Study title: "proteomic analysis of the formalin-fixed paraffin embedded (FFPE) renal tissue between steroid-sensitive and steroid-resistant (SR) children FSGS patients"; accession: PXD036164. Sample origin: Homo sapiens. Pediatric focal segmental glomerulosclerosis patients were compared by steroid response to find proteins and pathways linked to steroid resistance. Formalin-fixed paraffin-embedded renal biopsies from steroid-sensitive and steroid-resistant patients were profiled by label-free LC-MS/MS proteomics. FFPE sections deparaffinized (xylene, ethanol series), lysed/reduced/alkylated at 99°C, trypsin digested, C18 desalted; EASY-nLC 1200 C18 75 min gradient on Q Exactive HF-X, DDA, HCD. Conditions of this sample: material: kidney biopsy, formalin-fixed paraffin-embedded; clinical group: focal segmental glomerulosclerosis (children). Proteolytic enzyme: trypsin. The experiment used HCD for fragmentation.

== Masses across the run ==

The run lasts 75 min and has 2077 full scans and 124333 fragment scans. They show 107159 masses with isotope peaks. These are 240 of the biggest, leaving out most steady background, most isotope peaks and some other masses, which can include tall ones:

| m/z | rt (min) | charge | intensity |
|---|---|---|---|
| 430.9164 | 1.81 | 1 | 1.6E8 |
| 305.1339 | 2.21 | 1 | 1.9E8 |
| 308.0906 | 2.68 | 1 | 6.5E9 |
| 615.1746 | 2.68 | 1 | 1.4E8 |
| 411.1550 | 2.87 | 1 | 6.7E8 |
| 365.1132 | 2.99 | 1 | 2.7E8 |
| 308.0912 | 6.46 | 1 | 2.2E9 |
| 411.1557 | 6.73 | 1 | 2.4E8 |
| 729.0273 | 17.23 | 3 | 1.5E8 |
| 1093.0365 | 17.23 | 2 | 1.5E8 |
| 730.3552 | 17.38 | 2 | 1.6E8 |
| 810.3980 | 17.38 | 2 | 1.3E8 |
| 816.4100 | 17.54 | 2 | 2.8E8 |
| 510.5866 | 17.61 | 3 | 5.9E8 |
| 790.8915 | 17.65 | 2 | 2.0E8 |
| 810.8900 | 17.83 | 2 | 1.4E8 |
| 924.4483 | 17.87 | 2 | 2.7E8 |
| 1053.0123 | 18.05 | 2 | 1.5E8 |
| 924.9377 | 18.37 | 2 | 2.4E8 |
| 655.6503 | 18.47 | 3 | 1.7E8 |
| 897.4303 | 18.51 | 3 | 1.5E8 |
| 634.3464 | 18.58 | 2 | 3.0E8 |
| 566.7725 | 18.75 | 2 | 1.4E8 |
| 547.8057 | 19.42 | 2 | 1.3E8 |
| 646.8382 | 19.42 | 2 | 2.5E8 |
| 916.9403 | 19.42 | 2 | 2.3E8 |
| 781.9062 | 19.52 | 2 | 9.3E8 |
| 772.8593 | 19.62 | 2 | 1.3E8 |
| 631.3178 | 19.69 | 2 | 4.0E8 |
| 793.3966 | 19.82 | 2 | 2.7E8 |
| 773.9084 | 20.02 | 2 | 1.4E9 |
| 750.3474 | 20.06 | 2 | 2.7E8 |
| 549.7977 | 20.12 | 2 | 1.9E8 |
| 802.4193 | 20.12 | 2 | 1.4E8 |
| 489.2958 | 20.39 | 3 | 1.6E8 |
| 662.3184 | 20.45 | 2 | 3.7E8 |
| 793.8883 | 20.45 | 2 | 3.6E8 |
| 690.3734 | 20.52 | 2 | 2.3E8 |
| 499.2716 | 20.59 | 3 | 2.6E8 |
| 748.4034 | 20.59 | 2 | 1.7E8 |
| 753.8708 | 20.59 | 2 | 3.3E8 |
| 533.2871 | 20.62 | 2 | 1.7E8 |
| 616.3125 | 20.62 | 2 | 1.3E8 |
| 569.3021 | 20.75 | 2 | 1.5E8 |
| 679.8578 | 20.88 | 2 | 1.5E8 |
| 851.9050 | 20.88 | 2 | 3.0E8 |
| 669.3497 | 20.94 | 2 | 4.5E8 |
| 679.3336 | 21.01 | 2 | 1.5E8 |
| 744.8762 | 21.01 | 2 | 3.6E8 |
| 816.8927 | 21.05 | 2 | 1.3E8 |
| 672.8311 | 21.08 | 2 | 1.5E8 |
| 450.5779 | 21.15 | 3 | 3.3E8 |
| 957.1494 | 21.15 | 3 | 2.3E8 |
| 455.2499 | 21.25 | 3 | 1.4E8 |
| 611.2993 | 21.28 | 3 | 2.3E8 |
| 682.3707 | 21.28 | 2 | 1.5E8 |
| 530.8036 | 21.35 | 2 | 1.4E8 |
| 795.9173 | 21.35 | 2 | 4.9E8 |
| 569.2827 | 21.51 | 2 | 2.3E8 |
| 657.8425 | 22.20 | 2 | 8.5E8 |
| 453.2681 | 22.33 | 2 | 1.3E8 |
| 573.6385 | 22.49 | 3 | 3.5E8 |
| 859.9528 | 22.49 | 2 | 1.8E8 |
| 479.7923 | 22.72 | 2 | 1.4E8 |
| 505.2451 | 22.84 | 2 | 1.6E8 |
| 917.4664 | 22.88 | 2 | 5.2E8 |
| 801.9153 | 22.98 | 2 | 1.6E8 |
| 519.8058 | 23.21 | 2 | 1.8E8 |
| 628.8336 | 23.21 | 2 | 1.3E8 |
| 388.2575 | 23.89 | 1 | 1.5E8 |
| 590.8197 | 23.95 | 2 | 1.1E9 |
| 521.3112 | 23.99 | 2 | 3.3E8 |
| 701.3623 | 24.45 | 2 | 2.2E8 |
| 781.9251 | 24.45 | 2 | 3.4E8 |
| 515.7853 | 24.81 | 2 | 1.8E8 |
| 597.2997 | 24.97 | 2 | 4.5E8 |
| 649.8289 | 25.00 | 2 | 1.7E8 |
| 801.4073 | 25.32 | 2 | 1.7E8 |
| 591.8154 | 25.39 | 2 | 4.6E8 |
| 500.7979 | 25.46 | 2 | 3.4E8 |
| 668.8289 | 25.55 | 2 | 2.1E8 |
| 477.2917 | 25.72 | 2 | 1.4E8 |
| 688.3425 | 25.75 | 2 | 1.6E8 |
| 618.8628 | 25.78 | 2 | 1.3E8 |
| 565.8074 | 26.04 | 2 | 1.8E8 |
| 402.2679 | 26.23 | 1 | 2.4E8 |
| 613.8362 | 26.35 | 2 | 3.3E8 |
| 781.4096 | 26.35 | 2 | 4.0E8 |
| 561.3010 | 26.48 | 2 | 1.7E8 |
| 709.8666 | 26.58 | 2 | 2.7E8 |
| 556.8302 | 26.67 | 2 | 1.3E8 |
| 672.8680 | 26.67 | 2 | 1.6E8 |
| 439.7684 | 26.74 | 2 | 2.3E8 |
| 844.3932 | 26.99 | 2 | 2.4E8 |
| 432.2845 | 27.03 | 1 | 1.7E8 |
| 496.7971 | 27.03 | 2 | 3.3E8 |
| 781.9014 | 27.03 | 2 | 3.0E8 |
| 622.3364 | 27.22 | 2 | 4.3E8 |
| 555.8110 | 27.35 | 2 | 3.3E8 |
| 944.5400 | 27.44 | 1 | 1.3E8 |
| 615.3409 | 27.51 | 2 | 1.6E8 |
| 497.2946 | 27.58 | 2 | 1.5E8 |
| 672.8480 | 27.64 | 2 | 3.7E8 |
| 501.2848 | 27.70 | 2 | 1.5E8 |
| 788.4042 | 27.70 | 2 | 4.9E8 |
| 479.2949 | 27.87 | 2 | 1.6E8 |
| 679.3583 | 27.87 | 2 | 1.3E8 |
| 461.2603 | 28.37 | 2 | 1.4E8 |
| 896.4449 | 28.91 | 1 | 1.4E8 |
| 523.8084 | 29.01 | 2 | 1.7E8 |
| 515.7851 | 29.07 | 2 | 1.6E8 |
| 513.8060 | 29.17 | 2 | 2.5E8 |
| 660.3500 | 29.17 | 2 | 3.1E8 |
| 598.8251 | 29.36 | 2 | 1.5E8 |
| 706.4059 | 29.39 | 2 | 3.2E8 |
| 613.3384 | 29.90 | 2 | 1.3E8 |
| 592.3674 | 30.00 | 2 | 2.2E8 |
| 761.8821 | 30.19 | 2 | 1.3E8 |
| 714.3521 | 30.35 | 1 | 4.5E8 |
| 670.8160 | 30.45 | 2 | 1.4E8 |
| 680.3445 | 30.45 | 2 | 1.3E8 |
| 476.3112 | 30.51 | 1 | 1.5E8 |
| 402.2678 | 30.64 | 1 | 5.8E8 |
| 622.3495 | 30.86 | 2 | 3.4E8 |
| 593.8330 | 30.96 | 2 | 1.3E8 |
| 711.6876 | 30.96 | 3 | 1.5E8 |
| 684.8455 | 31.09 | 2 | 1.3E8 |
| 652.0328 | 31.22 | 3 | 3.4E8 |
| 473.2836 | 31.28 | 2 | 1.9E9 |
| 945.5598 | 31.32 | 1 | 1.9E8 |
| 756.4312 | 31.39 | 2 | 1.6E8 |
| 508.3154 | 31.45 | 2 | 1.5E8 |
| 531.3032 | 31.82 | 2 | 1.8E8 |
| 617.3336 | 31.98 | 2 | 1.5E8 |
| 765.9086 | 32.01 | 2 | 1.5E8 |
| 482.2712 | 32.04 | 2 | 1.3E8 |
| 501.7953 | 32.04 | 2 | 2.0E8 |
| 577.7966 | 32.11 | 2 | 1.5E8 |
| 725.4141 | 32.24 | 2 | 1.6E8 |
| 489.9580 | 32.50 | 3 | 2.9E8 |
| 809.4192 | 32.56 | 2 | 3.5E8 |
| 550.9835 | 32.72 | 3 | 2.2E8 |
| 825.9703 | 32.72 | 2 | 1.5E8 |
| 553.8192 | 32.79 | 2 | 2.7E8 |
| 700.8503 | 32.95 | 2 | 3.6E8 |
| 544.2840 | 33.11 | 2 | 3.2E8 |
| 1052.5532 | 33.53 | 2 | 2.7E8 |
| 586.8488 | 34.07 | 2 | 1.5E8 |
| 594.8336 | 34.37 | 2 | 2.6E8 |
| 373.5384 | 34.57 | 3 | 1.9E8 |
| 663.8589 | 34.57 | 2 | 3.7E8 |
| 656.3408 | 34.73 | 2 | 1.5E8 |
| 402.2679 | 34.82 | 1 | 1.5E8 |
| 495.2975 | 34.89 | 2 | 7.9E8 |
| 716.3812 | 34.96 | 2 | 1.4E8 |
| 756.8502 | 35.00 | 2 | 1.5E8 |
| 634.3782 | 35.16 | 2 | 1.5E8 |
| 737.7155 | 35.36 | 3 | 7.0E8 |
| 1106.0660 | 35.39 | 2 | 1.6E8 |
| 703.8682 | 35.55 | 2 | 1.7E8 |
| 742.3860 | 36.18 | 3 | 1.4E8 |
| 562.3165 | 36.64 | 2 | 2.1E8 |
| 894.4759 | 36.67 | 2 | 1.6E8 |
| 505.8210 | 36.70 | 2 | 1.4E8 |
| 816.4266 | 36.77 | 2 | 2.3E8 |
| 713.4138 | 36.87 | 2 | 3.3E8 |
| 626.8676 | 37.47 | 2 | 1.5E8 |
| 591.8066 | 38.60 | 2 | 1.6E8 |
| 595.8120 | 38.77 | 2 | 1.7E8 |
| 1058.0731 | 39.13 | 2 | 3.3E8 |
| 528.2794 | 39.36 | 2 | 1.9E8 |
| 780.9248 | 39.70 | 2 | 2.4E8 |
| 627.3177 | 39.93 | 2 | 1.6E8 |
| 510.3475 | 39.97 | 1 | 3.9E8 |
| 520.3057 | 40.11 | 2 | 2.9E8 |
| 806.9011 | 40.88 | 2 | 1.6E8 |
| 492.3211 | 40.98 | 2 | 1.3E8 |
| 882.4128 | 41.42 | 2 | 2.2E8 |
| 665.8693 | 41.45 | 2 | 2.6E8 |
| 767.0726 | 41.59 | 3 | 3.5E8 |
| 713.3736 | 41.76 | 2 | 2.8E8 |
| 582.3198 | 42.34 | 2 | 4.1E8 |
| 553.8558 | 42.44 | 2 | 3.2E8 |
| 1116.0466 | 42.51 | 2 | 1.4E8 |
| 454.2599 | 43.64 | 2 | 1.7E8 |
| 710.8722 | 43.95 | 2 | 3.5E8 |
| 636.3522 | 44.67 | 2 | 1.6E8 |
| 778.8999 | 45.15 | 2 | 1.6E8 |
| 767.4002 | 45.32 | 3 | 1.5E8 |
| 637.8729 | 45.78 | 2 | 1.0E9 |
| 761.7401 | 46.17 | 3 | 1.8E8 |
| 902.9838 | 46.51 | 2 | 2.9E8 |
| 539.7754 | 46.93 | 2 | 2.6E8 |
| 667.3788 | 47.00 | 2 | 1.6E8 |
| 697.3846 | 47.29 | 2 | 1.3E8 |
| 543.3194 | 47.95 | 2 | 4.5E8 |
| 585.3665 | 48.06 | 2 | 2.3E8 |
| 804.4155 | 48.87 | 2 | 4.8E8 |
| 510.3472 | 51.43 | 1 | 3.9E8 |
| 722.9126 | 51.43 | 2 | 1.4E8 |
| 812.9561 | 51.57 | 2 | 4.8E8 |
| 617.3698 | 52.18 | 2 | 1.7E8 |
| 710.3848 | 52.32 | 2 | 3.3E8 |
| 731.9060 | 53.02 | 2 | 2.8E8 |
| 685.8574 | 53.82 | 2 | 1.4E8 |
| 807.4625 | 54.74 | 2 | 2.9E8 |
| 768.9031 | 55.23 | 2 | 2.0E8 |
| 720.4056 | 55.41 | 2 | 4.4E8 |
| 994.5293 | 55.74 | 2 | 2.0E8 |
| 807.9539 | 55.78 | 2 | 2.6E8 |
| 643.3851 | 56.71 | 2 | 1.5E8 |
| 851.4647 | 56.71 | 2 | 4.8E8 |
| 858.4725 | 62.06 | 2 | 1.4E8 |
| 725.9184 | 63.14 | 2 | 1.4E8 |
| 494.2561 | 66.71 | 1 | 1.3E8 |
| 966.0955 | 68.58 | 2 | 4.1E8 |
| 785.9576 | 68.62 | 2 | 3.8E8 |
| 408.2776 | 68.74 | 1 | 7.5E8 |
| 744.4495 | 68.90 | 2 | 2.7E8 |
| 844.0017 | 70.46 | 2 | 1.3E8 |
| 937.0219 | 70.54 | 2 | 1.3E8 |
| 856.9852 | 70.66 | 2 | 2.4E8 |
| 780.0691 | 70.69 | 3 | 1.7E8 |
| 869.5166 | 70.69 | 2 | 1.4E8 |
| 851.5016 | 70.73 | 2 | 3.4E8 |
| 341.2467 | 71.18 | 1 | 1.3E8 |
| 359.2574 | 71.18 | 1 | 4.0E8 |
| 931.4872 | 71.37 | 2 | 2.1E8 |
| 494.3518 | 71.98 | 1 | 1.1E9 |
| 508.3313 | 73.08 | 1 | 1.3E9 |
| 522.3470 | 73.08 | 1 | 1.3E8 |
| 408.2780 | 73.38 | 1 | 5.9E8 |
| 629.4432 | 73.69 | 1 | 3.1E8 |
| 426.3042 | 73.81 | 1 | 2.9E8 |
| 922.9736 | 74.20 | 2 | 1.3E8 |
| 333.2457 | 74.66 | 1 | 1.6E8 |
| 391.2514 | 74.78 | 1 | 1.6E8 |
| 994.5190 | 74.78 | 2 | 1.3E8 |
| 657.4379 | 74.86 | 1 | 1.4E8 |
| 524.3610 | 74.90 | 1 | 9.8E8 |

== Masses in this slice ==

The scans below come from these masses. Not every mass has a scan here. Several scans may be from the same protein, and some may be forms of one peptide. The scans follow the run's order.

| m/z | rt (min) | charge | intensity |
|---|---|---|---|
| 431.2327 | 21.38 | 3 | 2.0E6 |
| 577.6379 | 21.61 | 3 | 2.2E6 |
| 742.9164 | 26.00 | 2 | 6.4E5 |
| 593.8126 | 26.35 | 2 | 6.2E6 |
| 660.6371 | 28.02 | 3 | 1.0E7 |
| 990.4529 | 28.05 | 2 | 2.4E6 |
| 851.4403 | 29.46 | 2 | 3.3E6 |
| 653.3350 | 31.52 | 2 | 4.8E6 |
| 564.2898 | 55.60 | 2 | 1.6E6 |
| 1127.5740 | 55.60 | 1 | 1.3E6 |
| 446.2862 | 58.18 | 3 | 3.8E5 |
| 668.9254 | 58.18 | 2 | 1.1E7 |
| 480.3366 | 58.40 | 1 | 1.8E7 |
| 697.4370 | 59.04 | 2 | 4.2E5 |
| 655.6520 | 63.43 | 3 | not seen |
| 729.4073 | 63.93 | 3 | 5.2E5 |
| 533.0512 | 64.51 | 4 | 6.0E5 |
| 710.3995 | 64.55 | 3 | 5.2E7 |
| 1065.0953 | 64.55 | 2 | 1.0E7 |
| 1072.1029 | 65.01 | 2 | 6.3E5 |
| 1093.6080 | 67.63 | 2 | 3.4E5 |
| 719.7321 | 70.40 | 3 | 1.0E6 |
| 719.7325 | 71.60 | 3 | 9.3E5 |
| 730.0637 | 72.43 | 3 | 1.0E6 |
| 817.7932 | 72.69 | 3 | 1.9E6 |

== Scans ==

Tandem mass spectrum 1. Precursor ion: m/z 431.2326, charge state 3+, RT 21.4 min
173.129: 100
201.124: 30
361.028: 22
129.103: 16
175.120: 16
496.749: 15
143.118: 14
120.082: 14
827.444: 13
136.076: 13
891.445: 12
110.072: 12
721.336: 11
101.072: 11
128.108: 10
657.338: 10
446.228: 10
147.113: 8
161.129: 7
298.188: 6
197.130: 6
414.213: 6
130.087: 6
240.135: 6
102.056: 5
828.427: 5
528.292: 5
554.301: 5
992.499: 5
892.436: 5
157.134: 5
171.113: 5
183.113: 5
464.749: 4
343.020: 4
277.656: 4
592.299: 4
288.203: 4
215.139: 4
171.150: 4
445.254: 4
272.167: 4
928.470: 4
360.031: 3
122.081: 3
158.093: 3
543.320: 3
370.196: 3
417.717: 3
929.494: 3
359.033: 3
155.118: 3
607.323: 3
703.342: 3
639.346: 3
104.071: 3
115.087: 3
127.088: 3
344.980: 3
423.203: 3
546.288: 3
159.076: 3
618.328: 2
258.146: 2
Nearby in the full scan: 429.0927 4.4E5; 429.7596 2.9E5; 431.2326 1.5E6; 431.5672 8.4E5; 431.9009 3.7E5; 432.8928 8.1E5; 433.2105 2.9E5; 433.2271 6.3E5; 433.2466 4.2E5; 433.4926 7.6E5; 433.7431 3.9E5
Interpreted peaks: no assignments
Likeliest peptide: no reliable match

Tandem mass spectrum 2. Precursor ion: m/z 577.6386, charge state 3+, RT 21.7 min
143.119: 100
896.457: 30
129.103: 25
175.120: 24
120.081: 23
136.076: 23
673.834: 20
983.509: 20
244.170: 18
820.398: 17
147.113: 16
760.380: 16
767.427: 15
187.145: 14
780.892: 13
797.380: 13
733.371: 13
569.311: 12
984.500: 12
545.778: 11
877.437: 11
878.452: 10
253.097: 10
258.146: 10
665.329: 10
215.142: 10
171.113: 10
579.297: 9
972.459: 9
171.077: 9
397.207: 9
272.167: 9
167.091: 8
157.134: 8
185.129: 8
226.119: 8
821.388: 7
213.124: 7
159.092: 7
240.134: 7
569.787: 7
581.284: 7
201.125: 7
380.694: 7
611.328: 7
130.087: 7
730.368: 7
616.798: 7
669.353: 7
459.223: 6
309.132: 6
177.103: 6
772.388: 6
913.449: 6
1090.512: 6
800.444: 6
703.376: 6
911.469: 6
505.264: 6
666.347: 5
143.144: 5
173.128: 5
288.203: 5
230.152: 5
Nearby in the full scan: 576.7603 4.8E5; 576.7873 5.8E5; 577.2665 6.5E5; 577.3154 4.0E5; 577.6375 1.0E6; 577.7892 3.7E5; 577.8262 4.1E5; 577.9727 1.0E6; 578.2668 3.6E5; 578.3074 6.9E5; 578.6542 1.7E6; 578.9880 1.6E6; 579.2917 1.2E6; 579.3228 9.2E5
Interpreted peaks: y1 = 175.12; y5 = 505.26; y7 = 797.38; y8 = 896.46; y9 = 1090.51; y9++ = 545.78; y10++ = 581.28; y11++ = 616.80; y12++ = 673.83; y13++ = 730.37; y14++ = 780.89; b2 = 171.11; y8-H2O = 878.45; y14-NH3++ = 772.39; a2 = 143.12; a3 = 244.17; immonium Y = 136.08
Likeliest peptide: GITINAAH(cam)VEYSTAAR
Probability correct: 90%
Other possibilities: none in contention

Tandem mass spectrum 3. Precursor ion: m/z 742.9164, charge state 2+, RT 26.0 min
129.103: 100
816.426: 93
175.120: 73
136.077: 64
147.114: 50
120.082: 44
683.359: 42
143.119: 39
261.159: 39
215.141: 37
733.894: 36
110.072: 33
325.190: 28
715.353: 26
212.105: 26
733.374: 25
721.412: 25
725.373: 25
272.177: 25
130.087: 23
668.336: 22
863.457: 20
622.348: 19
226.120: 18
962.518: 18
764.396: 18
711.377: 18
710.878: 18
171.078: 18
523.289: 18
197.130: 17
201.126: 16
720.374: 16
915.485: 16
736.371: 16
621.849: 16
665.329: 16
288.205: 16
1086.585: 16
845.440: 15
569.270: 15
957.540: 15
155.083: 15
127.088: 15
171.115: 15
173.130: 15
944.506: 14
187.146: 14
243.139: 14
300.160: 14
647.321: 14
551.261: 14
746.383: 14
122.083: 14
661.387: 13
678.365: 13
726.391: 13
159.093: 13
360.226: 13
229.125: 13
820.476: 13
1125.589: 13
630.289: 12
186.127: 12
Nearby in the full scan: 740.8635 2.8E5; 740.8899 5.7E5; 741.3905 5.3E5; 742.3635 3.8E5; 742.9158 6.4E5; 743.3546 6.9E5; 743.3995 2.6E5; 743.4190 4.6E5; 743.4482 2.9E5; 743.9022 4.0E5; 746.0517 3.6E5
Interpreted peaks: y1 = 147.11; y2 = 261.16; y3 = 360.23; y4 = 523.29; y5 = 622.35; y6 = 721.41; y7 = 820.48; y8 = 957.54; y9 = 1086.59; y11++ = 621.85; b2 = 243.14; b3 = 300.16; b6 = 665.33; b7 = 764.40; b8 = 863.46; b9 = 962.52; b10 = 1125.59; y1-H2O = 129.10; y1-NH3 = 130.09; b6-H2O = 647.32; b7-H2O = 746.38; b8-H2O = 845.44; b9-H2O = 944.51; a2 = 215.14; prec-H2O++ = 733.89; immonium H = 110.07; immonium Y = 136.08
Likeliest peptide: Q(deam)IGVEHVVVYVNK
Probability correct: 99%
Other possibilities: none in contention

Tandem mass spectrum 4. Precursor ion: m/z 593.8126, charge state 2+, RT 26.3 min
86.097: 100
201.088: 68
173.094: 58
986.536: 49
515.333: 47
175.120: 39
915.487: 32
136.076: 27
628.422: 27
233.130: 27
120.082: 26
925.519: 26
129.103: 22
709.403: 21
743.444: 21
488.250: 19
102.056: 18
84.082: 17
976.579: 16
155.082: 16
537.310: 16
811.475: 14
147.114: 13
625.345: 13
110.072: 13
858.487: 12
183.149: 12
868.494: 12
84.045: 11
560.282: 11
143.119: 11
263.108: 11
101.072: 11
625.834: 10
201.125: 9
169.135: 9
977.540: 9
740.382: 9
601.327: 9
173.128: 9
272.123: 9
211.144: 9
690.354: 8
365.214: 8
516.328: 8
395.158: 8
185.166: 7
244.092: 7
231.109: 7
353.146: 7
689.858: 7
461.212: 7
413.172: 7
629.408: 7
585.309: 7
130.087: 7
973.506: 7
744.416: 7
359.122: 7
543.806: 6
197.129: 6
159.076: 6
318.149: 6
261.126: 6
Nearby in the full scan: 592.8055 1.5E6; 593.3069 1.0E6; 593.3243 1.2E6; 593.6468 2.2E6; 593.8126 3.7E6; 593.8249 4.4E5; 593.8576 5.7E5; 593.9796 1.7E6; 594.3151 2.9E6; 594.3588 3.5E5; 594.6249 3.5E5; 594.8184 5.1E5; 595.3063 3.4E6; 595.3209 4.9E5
Interpreted peaks: y1 = 175.12; y5 = 515.33; y6 = 628.42; y7 = 743.44; y8 = 858.49; y9 = 915.49; y10 = 986.54; b2 = 201.09; b3 = 272.12; a2 = 173.09; AGD internal = 244.09; AGDN(deam) internal = 359.12; immonium E-H2O = 84.05; immonium L/I = 86.10; immonium E = 102.06
Likeliest peptide: AEAGDN(deam)LGALVR
Probability correct: 98%
Other possibilities: none in contention

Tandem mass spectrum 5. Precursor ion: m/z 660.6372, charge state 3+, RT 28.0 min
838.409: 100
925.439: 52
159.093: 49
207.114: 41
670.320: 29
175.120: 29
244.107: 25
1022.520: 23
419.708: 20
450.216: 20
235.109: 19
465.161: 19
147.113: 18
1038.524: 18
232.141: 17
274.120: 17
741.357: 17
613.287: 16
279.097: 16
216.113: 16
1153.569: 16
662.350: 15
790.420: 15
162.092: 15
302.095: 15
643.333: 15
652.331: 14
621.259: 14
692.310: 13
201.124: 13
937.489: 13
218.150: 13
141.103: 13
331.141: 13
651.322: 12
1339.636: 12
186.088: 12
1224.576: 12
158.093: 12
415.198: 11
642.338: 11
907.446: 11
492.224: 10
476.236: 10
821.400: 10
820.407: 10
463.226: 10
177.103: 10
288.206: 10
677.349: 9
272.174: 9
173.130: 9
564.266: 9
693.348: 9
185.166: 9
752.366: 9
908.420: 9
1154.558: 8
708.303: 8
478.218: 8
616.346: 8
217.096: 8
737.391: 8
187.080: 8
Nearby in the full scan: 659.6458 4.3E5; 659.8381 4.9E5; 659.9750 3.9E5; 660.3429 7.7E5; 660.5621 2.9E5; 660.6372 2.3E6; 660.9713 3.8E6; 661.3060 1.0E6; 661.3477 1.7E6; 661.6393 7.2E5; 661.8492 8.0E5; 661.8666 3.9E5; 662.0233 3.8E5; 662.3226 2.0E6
Interpreted peaks: y1 = 147.11; y2 = 218.15; y4 = 476.24; y5 = 613.29; y6 = 670.32; y7 = 741.36; y8 = 838.41; y8++ = 419.71; y9 = 925.44; y9++ = 463.23; y10 = 1038.52; y11 = 1153.57; y12 = 1224.58; y13 = 1339.64; b2 = 235.11; b4 = 478.22; y2-NH3 = 201.12; y8-H2O = 820.41; y9-NH3 = 908.42; b2-H2O = 217.10; b3-H2O = 274.12; a2 = 207.11; a4 = 450.22; GW-CO internal = 216.11; GW internal = 244.11; YD internal = 279.10; SGW internal = 331.14; YDAD internal = 465.16; PAGHE internal = 492.22; immonium W = 159.09
Likeliest peptide: FSGWYDADLSPAGHEEAK
Probability correct: 99%
Other possibilities: none in contention

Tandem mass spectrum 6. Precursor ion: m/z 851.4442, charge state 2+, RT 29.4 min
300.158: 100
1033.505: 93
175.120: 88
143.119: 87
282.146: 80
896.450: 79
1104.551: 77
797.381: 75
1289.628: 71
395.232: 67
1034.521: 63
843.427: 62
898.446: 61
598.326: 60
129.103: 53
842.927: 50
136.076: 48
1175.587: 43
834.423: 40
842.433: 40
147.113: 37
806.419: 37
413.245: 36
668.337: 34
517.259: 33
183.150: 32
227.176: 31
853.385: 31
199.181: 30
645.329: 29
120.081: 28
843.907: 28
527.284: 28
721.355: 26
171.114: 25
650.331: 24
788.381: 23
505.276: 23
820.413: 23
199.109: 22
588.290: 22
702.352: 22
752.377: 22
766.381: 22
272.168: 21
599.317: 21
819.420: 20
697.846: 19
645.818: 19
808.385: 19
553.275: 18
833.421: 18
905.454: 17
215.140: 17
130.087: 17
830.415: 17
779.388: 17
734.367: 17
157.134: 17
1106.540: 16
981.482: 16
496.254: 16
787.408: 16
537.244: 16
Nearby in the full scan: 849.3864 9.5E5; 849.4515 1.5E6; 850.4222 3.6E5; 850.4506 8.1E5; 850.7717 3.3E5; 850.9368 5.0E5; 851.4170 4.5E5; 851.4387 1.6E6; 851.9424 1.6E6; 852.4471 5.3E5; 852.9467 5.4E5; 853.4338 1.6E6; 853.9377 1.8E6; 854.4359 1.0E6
Relative to scan 2, the neutral mass is about 29.02 Da lighter. Shared peaks include scan 2's y1, y5, y7 and y8.
Interpreted peaks: y1 = 175.12; y5 = 505.28; y6 = 668.34; y7 = 797.38; y8 = 896.45; y9 = 1033.51; y9++ = 517.26; y10 = 1104.55; y11 = 1175.59; y11++ = 588.29; y12 = 1289.63; y14++ = 752.38; b2 = 199.11; b3 = 300.16; b4 = 413.25; b5 = 527.28; b6 = 598.33; b8 = 806.42; b10 = 1034.52; y6-H2O = 650.33; b3-H2O = 282.15; b4-H2O = 395.23; a2 = 171.11; prec-H2O++ = 842.43; prec-NH3++ = 842.93; IT internal = 215.14; immonium Y = 136.08; prec-NH3++ iso1 = 843.43
Likeliest peptide: (fo)-GITINAAHVEYSTAAR
Probability correct: 90%
Other possibilities: none in contention

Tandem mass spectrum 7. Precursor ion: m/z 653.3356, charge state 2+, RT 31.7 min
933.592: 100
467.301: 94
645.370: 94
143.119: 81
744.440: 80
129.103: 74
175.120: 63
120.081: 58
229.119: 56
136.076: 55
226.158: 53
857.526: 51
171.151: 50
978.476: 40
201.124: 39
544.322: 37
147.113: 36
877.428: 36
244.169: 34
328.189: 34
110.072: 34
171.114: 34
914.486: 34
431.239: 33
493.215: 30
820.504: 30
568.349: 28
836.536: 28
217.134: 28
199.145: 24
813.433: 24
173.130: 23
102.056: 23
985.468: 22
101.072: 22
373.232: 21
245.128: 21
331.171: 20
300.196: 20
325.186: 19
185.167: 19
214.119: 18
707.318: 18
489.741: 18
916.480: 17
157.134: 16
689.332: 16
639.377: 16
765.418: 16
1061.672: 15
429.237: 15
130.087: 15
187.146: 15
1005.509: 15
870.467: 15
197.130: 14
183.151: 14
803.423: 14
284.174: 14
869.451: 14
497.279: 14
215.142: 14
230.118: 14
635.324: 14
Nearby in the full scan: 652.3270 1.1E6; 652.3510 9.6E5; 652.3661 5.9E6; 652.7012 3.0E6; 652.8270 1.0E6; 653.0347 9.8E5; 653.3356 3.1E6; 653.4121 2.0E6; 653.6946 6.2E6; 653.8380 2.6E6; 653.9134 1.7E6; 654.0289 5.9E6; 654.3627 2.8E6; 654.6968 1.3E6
Interpreted peaks: y1 = 147.11; y2 = 284.17; y3 = 431.24; y5 = 707.32; y7 = 877.43; y8 = 978.48; y8++ = 489.74; b2 = 229.12; b3 = 328.19; b4 = 429.24; y1-H2O = 129.10; y1-NH3 = 130.09; y7-CH4SO = 813.43; a1 = 102.06; a2 = 201.12; a3 = 300.20; immonium H = 110.07; immonium F = 120.08
Likeliest peptide: (fo)-TVVTGIEM(ox)FHK
Probability correct: 80%
Other possibilities: another sequence or form 20%

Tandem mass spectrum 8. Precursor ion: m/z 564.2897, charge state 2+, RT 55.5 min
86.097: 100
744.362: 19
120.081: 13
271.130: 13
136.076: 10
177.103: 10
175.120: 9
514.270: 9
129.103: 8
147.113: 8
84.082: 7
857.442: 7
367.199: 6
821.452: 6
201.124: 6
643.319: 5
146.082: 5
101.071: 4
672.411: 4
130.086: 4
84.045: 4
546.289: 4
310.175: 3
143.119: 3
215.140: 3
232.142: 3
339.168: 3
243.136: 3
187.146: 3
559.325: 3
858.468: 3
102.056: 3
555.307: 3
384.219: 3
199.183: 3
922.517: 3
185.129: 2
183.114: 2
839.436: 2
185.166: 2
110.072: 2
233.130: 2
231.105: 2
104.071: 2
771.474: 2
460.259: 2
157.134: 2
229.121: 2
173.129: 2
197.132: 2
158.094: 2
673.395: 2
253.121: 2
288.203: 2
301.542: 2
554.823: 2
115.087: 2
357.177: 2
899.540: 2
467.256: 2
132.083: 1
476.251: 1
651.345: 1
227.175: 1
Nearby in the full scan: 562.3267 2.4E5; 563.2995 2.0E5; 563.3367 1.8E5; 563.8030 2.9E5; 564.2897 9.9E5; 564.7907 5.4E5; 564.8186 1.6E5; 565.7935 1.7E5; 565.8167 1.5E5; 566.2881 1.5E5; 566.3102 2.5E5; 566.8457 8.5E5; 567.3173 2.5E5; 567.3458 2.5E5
Interpreted peaks: y1 = 147.11; y2 = 310.18; y3 = 367.20; y4 = 514.27; y5 = 643.32; y6 = 744.36; y7 = 857.44; b2 = 271.13; b3 = 384.22; y1-H2O = 129.10; y1-NH3 = 130.09; y7-H2O = 839.44; b2-H2O = 253.12; b4-H2O = 467.26; a2 = 243.14; LT-CO internal = 187.15; LL-CO internal = 199.18; LT internal = 215.14; LL internal = 227.18; immonium E-H2O = 84.05; immonium K-NH3 = 84.08; immonium L/I = 86.10; immonium E = 102.06; immonium F = 120.08; immonium Y = 136.08
Likeliest peptide: (fo)-ELLTEFGYK
Probability correct: 85%
Other possibilities: another sequence or form 15%

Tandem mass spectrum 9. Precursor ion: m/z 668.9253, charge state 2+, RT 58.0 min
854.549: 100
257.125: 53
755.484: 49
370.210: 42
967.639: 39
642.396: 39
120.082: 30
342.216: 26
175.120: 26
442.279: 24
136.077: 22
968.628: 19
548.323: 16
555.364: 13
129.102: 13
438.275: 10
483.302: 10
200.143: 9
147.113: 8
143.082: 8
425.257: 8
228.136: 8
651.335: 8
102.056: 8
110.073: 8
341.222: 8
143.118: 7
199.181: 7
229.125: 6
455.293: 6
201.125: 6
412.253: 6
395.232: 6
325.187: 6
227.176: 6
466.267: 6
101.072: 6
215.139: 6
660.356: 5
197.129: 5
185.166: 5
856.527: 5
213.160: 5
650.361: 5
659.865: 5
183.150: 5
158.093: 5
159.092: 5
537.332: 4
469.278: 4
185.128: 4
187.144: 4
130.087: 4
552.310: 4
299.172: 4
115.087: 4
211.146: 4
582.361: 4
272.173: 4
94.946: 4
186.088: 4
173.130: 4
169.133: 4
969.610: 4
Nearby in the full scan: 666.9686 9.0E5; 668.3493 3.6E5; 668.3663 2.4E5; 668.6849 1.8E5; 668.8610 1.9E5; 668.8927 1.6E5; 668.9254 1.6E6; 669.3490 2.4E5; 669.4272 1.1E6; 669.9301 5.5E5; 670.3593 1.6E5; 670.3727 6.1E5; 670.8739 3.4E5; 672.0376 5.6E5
Interpreted peaks: y1 = 175.12; y4 = 442.28; y5 = 555.36; y6 = 642.40; y7 = 755.48; y8 = 854.55; y9 = 967.64; b2 = 143.08; b3 = 257.13; b4 = 370.21; b6 = 582.36; y1-NH3 = 158.09; y4-NH3 = 425.26; b5-NH3 = 466.27; a2 = 115.09; a4 = 342.22; PV-CO internal = 169.13; LS-CO internal = 173.13; LP-CO internal = 183.15; IV-CO internal = 185.17; AN internal = 186.09; PV internal = 197.13; LI-CO internal = 199.18; LS internal = 201.13; LP internal = 211.15; IV internal = 213.16; LI internal = 227.18; NL internal = 228.14; ANL internal = 299.17; NLI internal = 341.22
Likeliest peptide: AANLIVLSLPVAR
Probability correct: 99%
Other possibilities: none in contention

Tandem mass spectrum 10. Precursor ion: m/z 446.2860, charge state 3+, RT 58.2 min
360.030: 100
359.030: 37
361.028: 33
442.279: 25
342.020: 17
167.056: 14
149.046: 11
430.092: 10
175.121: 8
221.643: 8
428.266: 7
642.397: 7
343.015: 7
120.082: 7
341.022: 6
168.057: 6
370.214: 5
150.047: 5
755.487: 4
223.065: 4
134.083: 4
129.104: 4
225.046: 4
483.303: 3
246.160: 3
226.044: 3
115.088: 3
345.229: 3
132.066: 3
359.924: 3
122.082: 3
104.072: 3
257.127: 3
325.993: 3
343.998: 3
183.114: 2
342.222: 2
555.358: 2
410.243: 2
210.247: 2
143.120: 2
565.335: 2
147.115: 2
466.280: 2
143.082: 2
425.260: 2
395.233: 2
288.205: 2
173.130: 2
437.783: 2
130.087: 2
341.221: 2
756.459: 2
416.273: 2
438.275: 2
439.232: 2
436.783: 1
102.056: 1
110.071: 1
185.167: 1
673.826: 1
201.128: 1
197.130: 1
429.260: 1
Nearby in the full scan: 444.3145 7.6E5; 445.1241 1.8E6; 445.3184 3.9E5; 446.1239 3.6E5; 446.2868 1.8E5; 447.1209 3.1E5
Same neutral mass as scan 9, at another charge and at about the same time. The peaks in common include that scan's b2, b3, b4, y1, y4, y5, y6 and y7.
Interpreted peaks: y1 = 175.12; y2 = 246.16; y3 = 345.23; y4 = 442.28; y4++ = 221.64; y5 = 555.36; y6 = 642.40; y7 = 755.49; b2 = 143.08; b3 = 257.13; b4 = 370.21; b5 = 483.30; y4-NH3 = 425.26; b6-NH3 = 565.34; a2 = 115.09
Likeliest peptide: AANLIVLSLPVAR
Probability correct: 99%
Other possibilities: none in contention

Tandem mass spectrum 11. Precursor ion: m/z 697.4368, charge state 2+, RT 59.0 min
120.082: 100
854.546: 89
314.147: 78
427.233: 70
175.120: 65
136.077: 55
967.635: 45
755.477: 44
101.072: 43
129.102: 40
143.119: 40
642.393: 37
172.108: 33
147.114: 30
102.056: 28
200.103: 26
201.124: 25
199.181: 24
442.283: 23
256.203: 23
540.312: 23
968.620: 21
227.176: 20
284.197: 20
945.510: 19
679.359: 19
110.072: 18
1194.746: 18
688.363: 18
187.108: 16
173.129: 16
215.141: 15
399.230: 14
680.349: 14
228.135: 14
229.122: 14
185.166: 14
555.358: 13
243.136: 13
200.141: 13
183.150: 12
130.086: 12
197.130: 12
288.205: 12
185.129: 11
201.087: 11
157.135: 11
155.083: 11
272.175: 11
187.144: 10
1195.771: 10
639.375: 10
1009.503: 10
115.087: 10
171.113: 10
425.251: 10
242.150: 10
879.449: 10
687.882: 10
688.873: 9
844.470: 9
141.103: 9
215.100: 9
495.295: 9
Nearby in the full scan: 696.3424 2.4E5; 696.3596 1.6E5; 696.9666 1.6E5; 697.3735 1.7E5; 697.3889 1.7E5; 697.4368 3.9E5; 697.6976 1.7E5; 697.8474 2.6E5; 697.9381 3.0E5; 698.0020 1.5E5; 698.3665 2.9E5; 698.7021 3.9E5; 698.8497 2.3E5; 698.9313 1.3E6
Relative to scan 10, this peptide measures about 57.02 Da heavier. The peaks in common include that scan's y1, y4, y5, y6 and y7. Moved by the same mass: scan 10's b2 to 200.10, b3 to 314.15, b4 to 427.23, b5 to 540.31.
Interpreted peaks: y1 = 175.12; y4 = 442.28; y5 = 555.36; y6 = 642.39; y7 = 755.48; y8 = 854.55; y9 = 967.64; y11 = 1194.75; b2 = 200.10; b3 = 314.15; b4 = 427.23; b5 = 540.31; b6 = 639.38; y4-NH3 = 425.25; a1 = 101.07; a2 = 172.11; VA-CO internal = 143.12; VA internal = 171.11; LS-CO internal = 173.13; PV internal = 197.13; LI-CO internal = 199.18; NL-CO internal = 200.14; LS internal = 201.12; LI internal = 227.18; NL internal = 228.14
Likeliest peptide: (cam)-AANLIVLSLPVAR
Probability correct: 75%
Other possibilities: another sequence or form 25%

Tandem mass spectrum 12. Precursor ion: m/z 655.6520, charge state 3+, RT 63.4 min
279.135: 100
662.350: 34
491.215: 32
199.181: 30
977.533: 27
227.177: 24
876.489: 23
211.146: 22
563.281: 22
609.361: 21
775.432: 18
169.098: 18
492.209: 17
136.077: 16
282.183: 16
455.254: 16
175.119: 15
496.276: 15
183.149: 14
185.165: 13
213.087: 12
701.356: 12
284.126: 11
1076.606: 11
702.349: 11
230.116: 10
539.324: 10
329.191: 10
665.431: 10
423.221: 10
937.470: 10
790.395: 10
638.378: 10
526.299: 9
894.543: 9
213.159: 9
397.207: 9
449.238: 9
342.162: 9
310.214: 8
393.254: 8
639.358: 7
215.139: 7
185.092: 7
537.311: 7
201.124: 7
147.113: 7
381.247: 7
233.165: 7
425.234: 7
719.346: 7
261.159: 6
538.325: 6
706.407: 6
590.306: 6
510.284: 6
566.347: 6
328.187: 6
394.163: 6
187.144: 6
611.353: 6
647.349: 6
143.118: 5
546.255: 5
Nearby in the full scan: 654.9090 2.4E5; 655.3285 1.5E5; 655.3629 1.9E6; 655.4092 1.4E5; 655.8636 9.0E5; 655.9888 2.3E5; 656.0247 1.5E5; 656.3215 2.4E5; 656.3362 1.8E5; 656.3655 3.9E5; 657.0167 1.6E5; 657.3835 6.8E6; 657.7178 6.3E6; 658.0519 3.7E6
Interpreted peaks: y1 = 175.12; y3 = 329.19; y5 = 590.31; y6 = 719.35; y7 = 790.40; y8 = 937.47; immonium Y = 136.08
Likeliest peptide: GFFNYQASIFAENFGPR
Probability correct: 90%
Other possibilities: none in contention

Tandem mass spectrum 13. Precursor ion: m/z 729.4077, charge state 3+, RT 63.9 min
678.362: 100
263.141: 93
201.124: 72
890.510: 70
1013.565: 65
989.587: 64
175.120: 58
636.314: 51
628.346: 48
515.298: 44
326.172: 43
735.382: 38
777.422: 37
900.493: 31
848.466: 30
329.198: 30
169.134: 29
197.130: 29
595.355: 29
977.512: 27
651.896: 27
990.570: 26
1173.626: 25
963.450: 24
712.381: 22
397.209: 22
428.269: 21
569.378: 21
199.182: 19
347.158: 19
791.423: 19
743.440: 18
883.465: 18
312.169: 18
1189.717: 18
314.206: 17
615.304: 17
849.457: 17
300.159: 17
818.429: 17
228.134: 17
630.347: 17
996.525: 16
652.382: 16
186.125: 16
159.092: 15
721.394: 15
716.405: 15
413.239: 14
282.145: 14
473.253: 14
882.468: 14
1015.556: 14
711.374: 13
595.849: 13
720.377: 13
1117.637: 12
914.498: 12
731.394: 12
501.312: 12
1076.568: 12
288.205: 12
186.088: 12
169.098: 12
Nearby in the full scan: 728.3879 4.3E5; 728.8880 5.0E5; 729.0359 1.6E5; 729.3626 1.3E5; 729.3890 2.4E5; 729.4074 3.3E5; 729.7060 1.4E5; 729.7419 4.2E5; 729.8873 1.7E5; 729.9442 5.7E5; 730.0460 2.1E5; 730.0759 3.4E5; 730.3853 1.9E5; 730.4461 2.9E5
Interpreted peaks: y1 = 175.12; y3 = 329.20; y4 = 428.27; y5 = 515.30; y6 = 678.36; y7 = 777.42; y8 = 848.47; y9 = 977.51; y10 = 1076.57; y11 = 1173.63; b7 = 900.49; b8 = 1013.57; y3-NH3 = 312.17; b4-H2O++ = 263.14; b7-H2O = 882.47; b7-NH3 = 883.47; b8-NH3 = 996.53; VEA-H2O internal = 282.15; VEA internal = 300.16; PVE internal = 326.17; PVEA internal = 397.21
Likeliest peptide: (cam)-DLEKPFLLPVEAVYSVPGR
Probability correct: 45%
Other possibilities: DLE(cam)KPFLLPVEAVYSVPGR 10%; D(cam)LEKPFLLPVEAVYSVPGR 10%; DLEK(cam)PFLLPVEAVYSVPGR 5%; another sequence or form 30%
The peaks do not settle the modification site.

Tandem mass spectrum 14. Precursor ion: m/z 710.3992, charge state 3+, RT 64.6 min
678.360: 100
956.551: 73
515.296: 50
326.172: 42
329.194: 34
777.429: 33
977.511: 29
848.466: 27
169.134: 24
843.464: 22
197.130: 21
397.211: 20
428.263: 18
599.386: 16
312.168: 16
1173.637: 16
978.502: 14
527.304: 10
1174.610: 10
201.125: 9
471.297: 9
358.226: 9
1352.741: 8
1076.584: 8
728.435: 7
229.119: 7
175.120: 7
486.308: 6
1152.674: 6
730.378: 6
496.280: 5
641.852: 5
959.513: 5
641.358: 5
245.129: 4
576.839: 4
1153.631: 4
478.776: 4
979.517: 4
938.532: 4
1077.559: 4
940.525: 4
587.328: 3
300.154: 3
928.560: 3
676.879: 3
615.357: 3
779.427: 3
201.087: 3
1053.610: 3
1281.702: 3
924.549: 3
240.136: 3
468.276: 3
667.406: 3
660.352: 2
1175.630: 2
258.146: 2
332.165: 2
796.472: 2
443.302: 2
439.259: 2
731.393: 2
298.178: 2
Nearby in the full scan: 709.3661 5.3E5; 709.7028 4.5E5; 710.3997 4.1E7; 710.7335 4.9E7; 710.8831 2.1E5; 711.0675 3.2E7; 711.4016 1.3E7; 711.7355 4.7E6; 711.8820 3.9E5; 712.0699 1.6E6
Interpreted peaks: y1 = 175.12; y3 = 329.19; y4 = 428.26; y5 = 515.30; y6 = 678.36; y7 = 777.43; y8 = 848.47; y9 = 977.51; y10 = 1076.58; y11 = 1173.64; b2 = 229.12; b6 = 730.38; b7 = 843.46; b8 = 956.55; b8++ = 478.78; b9 = 1053.61; b9++ = 527.30; b10 = 1152.67; b10++ = 576.84; b11 = 1281.70; b11++ = 641.36; b12 = 1352.74; b12++ = 676.88; y3-NH3 = 312.17; y6-H2O = 660.35; b8-H2O = 938.53; b17-H2O++ = 940.53; a2 = 201.13; a8 = 928.56; PV-CO internal = 169.13; PV internal = 197.13; EA internal = 201.09; EK-H2O internal = 240.14; PF internal = 245.13; EK internal = 258.15; VEA internal = 300.15; PVE internal = 326.17; PVEA internal = 397.21; LPVE internal = 439.26; PFLL internal = 471.30; KPFL internal = 486.31; PVEAV internal = 496.28
Likeliest peptide: DLEKPFLLPVEAVYSVPGR
Probability correct: 99%
Other possibilities: none in contention

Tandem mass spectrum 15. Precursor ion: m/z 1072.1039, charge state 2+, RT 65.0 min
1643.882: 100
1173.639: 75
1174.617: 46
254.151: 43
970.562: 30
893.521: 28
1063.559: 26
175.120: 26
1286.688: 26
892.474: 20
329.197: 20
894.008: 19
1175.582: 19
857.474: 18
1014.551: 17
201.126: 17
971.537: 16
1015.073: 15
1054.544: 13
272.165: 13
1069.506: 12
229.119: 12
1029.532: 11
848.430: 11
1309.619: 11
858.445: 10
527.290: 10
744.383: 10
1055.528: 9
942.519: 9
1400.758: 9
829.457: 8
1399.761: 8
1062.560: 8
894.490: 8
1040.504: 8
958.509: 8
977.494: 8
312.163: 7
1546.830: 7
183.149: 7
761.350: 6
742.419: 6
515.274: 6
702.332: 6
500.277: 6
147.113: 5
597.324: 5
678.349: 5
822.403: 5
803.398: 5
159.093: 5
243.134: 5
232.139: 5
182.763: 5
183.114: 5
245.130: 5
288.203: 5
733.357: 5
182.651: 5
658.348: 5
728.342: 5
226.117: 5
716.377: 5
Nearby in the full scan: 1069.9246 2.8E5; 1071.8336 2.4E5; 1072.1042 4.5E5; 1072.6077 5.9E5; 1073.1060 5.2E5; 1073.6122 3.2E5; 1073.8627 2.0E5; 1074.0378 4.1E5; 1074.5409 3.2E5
Compared with scan 14, this peptide measures about 14.02 Da heavier. Shared peaks include that scan's b2, y1, y3, y6, y9 and y11. Shifted by that mass: that scan's b6 to 744.38, b7 to 857.47, b8 to 970.56.
Interpreted peaks: y1 = 175.12; y2 = 232.14; y3 = 329.20; y6 = 678.35; y9 = 977.49; y11 = 1173.64; y12 = 1286.69; y16++ = 893.52; b2 = 229.12; b4 = 500.28; b5 = 597.32; b6 = 744.38; b7 = 857.47; b8 = 970.56; y3-NH3 = 312.16; a2 = 201.13; VPG internal = 254.15
Likeliest peptide: DLEK(me)PFLLPVEAVYSVPGR
Probability correct: 85%
Other possibilities: another sequence or form 15%

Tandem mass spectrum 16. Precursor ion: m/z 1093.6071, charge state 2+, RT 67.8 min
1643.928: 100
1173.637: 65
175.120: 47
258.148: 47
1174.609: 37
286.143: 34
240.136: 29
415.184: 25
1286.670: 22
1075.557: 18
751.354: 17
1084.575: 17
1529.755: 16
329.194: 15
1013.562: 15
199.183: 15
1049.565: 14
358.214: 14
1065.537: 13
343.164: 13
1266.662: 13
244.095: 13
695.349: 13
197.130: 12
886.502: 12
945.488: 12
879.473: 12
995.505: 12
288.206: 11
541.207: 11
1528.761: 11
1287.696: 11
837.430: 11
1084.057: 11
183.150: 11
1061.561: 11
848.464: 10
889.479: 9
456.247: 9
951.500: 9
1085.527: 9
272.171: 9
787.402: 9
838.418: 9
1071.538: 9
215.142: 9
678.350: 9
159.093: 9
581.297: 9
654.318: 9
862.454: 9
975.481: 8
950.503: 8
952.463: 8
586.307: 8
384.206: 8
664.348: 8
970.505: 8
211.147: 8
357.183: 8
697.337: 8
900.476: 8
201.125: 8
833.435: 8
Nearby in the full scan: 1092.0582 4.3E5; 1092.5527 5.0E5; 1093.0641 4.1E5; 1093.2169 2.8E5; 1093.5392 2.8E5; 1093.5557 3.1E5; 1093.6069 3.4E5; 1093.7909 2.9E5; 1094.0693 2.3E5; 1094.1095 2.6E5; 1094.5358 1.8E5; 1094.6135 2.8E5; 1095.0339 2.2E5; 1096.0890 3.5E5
Interpreted peaks: y1 = 175.12; y3 = 329.19; y6 = 678.35; y8 = 848.46; y11 = 1173.64; y15 = 1643.93; y16++ = 886.50; b2 = 286.14; b3 = 415.18; b6 = 787.40; b7 = 900.48; b8 = 1013.56; a2 = 258.15; prec-H2O++ = 1084.58; LP-CO internal = 183.15; PV internal = 197.13; LP internal = 211.15; PFL internal = 358.21
Likeliest peptide: D(cam)LEKPFLLPVEAVYSVPGR
Probability correct: 40%
Other possibilities: (cam)-DLEKPFLLPVEAVYSVPGR 20%; another sequence or form 40%
The peaks do not settle the modification site.

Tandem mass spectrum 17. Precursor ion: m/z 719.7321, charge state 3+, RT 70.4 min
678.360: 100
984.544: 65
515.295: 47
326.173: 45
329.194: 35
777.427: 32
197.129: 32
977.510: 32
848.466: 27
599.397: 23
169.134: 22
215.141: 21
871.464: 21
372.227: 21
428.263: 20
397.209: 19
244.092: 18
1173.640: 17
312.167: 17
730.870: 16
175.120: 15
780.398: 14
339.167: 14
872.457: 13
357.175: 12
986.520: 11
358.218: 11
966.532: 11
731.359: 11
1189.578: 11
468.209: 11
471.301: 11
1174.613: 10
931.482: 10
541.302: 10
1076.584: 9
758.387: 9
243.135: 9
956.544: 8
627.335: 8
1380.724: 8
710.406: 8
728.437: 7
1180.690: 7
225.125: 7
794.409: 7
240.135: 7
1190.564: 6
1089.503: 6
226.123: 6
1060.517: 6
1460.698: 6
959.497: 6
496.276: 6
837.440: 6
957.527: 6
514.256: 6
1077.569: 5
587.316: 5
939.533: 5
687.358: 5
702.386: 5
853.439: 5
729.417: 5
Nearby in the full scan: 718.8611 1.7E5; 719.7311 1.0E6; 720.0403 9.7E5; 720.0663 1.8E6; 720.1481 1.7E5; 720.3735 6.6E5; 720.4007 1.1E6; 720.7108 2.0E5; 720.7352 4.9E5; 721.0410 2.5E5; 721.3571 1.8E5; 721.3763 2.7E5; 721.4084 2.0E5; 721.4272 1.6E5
Relative to scan 14, this peptide measures about 28.00 Da heavier. Recurring here: scan 14's y4, y5, y6, y7, y8, y9, y10 and y11. Moved by the same mass, divided by the ion's charge: that scan's b7 to 871.46, b8 to 984.54, b9++ to 541.30.
Interpreted peaks: y1 = 175.12; y3 = 329.19; y4 = 428.26; y5 = 515.30; y6 = 678.36; y7 = 777.43; y8 = 848.47; y9 = 977.51; y10 = 1076.58; y11 = 1173.64; y11++ = 587.32; b4 = 514.26; b7 = 871.46; b8 = 984.54; b9++ = 541.30; y3-NH3 = 312.17; y9-H2O = 959.50; b7-H2O = 853.44; b8-H2O = 966.53; a8 = 956.54; PV-CO internal = 169.13; PV internal = 197.13; LE-CO internal = 215.14; LE-H2O internal = 225.13; LE internal = 243.14; PVE internal = 326.17; PVEA internal = 397.21; PFLL internal = 471.30; PVEAV internal = 496.28
Likeliest peptide: (fo)-DLEKPFLLPVEAVYSVPGR
Probability correct: 65%
Other possibilities: DLEK(fo)PFLLPVEAVYSVPGR 15%; another sequence or form 20%
The peaks do not settle the modification site.

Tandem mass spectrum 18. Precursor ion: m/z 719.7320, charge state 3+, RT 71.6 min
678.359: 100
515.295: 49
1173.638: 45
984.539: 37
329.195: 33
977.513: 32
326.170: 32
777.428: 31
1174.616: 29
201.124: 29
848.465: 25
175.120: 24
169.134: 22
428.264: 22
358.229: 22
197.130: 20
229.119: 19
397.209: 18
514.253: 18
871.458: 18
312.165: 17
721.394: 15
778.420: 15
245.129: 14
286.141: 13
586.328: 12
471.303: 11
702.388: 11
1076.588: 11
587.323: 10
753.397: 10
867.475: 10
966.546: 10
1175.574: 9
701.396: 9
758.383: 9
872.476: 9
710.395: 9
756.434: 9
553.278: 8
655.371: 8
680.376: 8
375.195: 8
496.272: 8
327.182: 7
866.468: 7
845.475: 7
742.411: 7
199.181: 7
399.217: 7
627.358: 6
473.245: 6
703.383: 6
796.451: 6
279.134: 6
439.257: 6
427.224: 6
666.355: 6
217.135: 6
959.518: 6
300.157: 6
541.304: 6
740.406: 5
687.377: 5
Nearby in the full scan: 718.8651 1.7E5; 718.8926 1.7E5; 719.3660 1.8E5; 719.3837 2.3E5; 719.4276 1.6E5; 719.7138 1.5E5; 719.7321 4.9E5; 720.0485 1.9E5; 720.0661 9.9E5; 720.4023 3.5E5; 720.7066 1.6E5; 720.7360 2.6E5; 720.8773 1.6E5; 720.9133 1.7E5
Against scan 14, this peptide measures about 28.00 Da heavier. Recurring here: scan 14's y4, y5, y6, y7, y8, y9, y10 and y11. Moved by the same mass, divided by the ion's charge: scan 14's b6 to 758.38, b7 to 871.46, b8 to 984.54, b9++ to 541.30.
Interpreted peaks: y1 = 175.12; y3 = 329.20; y4 = 428.26; y5 = 515.30; y6 = 678.36; y7 = 777.43; y8 = 848.47; y9 = 977.51; y10 = 1076.59; y11 = 1173.64; y11++ = 587.32; b2 = 229.12; b4 = 514.25; b6 = 758.38; b7 = 871.46; b8 = 984.54; b9++ = 541.30; b13++ = 740.41; y3-NH3 = 312.17; b7-H2O++ = 427.22; b8-H2O = 966.55; a2 = 201.12; PV-CO internal = 169.13; PV internal = 197.13; PF-CO internal = 217.14; PF internal = 245.13; EK(fo) internal = 286.14; VEA internal = 300.16; PVE internal = 326.17; PVEA internal = 397.21; LPVE internal = 439.26
Likeliest peptide: DLEK(fo)PFLLPVEAVYSVPGR
Probability correct: 70%
Other possibilities: (fo)-DLEKPFLLPVEAVYSVPGR 10%; another sequence or form 20%
The peaks do not settle the modification site.

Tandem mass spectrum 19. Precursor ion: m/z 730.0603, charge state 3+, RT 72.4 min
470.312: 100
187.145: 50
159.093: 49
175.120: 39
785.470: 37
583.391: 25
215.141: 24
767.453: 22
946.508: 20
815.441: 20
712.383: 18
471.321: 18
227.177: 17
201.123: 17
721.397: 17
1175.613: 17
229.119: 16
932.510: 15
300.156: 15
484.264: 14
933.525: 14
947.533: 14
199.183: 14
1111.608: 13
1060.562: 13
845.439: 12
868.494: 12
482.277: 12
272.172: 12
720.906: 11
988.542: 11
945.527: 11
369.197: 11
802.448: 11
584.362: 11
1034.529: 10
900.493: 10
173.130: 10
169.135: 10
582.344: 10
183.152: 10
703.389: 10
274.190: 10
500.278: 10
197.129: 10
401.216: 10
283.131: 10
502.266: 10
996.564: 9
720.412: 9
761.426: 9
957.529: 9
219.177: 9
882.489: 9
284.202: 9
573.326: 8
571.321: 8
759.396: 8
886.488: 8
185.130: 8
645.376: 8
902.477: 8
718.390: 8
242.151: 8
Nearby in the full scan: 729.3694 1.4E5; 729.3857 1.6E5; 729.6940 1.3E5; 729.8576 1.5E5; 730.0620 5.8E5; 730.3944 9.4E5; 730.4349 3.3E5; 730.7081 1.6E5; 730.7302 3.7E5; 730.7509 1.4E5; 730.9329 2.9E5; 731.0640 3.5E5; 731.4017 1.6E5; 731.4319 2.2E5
Interpreted peaks: y1 = 175.12; y2 = 274.19; y4 = 470.31; y5 = 583.39; y6 = 785.47; y7 = 932.51; y8 = 1060.56; b2 = 215.14; b3 = 401.22; b4 = 502.27; b8 = 900.49; y8-CH4SO = 996.56; b2-H2O = 197.13; b4-H2O = 484.26; b8-H2O = 882.49; a2 = 187.15; TV-CO internal = 173.13; AI internal = 185.13; TV internal = 201.12; LD internal = 229.12; LDA internal = 300.16; immonium W = 159.09
Likeliest peptide: TLWTVLDAIDQM(ox)W(ox)LPVVR
Probability correct: 90%
Other possibilities: none in contention

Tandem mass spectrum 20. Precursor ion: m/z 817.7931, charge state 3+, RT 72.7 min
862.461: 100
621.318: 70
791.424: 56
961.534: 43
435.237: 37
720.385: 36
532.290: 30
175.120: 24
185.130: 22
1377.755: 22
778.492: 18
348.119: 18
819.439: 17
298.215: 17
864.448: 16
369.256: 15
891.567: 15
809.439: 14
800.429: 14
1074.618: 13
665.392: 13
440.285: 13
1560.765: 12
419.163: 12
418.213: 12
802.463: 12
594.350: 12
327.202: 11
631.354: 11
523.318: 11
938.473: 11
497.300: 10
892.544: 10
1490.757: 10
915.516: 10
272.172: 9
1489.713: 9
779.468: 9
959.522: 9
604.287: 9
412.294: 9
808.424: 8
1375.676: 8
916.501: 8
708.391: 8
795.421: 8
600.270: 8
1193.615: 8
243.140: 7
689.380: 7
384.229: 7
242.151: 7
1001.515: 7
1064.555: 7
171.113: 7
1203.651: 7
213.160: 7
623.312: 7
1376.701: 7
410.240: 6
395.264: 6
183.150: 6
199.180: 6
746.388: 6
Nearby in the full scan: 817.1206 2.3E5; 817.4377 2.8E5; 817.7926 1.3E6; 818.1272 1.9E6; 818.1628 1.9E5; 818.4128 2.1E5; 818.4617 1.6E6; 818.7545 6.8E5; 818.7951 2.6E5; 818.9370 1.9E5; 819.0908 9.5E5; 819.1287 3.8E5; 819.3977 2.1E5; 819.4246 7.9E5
Interpreted peaks: y1 = 175.12; y3 = 435.24; y4 = 621.32; y5 = 720.39; y6 = 791.42; y7 = 862.46; y8 = 961.53; y9 = 1074.62; y10 = 1203.65; y12 = 1375.68; y14 = 1560.77; b2 = 185.13; b3 = 298.22; b4 = 369.26; b5 = 440.29; b6 = 497.30; b7 = 594.35; b8 = 665.39; b9 = 778.49; b10 = 891.57; b15 = 1377.76; y3-NH3 = 418.21; y4-NH3 = 604.29; a5 = 412.29; VA internal = 171.11; LV internal = 213.16; VAA internal = 242.15; PALI internal = 395.26
Likeliest peptide: ALLAAGPALIANGDELVAAVWPYR
Probability correct: 99%
Other possibilities: none in contention

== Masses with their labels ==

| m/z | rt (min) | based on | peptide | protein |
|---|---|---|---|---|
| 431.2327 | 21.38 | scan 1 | unknown | - |
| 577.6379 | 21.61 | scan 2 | GITINAAH(cam)VEYSTAAR | TUFM |
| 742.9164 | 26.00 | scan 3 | Q(deam)IGVEHVVVYVNK | TUFM |
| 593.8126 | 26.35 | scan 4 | AEAGDN(deam)LGALVR | TUFM |
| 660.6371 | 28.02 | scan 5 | FSGWYDADLSPAGHEEAK | PGAM1 |
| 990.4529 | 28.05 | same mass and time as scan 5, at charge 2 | FSGWYDADLSPAGHEEAK | PGAM1 |
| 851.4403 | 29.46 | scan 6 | (fo)-GITINAAHVEYSTAAR | TUFM |
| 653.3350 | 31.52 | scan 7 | (fo)-TVVTGIEM(ox)FHK (uncertain) | TUFM, if the peptide is right |
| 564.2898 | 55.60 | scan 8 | (fo)-ELLTEFGYK | TUFM |
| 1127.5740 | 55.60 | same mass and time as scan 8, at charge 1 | (fo)-ELLTEFGYK | TUFM |
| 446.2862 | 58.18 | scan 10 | AANLIVLSLPVAR | SLC12A1 |
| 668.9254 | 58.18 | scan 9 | AANLIVLSLPVAR | SLC12A1 |
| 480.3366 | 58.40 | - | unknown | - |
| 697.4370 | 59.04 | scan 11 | (cam)-AANLIVLSLPVAR (uncertain) | SLC12A1, if the peptide is right |
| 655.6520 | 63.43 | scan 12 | GFFNYQASIFAENFGPR | SLC12A1 |
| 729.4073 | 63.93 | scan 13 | (cam)-DLEKPFLLPVEAVYSVPGR (only a guess) | TUFM, if the peptide is right |
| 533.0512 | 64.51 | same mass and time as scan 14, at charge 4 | DLEKPFLLPVEAVYSVPGR | TUFM |
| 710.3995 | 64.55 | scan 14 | DLEKPFLLPVEAVYSVPGR | TUFM |
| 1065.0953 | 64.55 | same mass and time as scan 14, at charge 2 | DLEKPFLLPVEAVYSVPGR | TUFM |
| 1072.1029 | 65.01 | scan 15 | DLEK(me)PFLLPVEAVYSVPGR | TUFM |
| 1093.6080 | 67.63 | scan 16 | D(cam)LEKPFLLPVEAVYSVPGR (only a guess) | TUFM, if the peptide is right |
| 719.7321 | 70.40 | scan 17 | (fo)-DLEKPFLLPVEAVYSVPGR (uncertain) | TUFM, if the peptide is right |
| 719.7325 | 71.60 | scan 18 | DLEK(fo)PFLLPVEAVYSVPGR (site uncertain) | TUFM |
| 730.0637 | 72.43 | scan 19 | TLWTVLDAIDQM(ox)W(ox)LPVVR | PGAM1 (or a close relative) |
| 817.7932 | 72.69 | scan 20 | ALLAAGPALIANGDELVAAVWPYR | ATP13A1 |

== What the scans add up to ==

- Scans 2, 3, 4, 6, 8, 14, 15 and 18: 5 peptides of Elongation factor Tu, mitochondrial (TUFM, P49411). These scans cover residues 108-123, 173-185, 204-212, 256-274 and 319-330 of its 455 residues. Scans 7, 13, 16 and 17 may belong here too.
- Scans 5 and 19: 2 peptides of Phosphoglycerate mutase 1 (PGAM1, P18669). These scans cover residues 22-39 and 66-83 of its 254 residues. 1 of the peptides could also come from a close relative.
- Scans 9, 10 and 12: 2 peptides of Solute carrier family 12 member 1 (SLC12A1, Q13621). These scans cover residues 357-373 and 1049-1061 of its 1099 residues. Scan 11 may belong here too.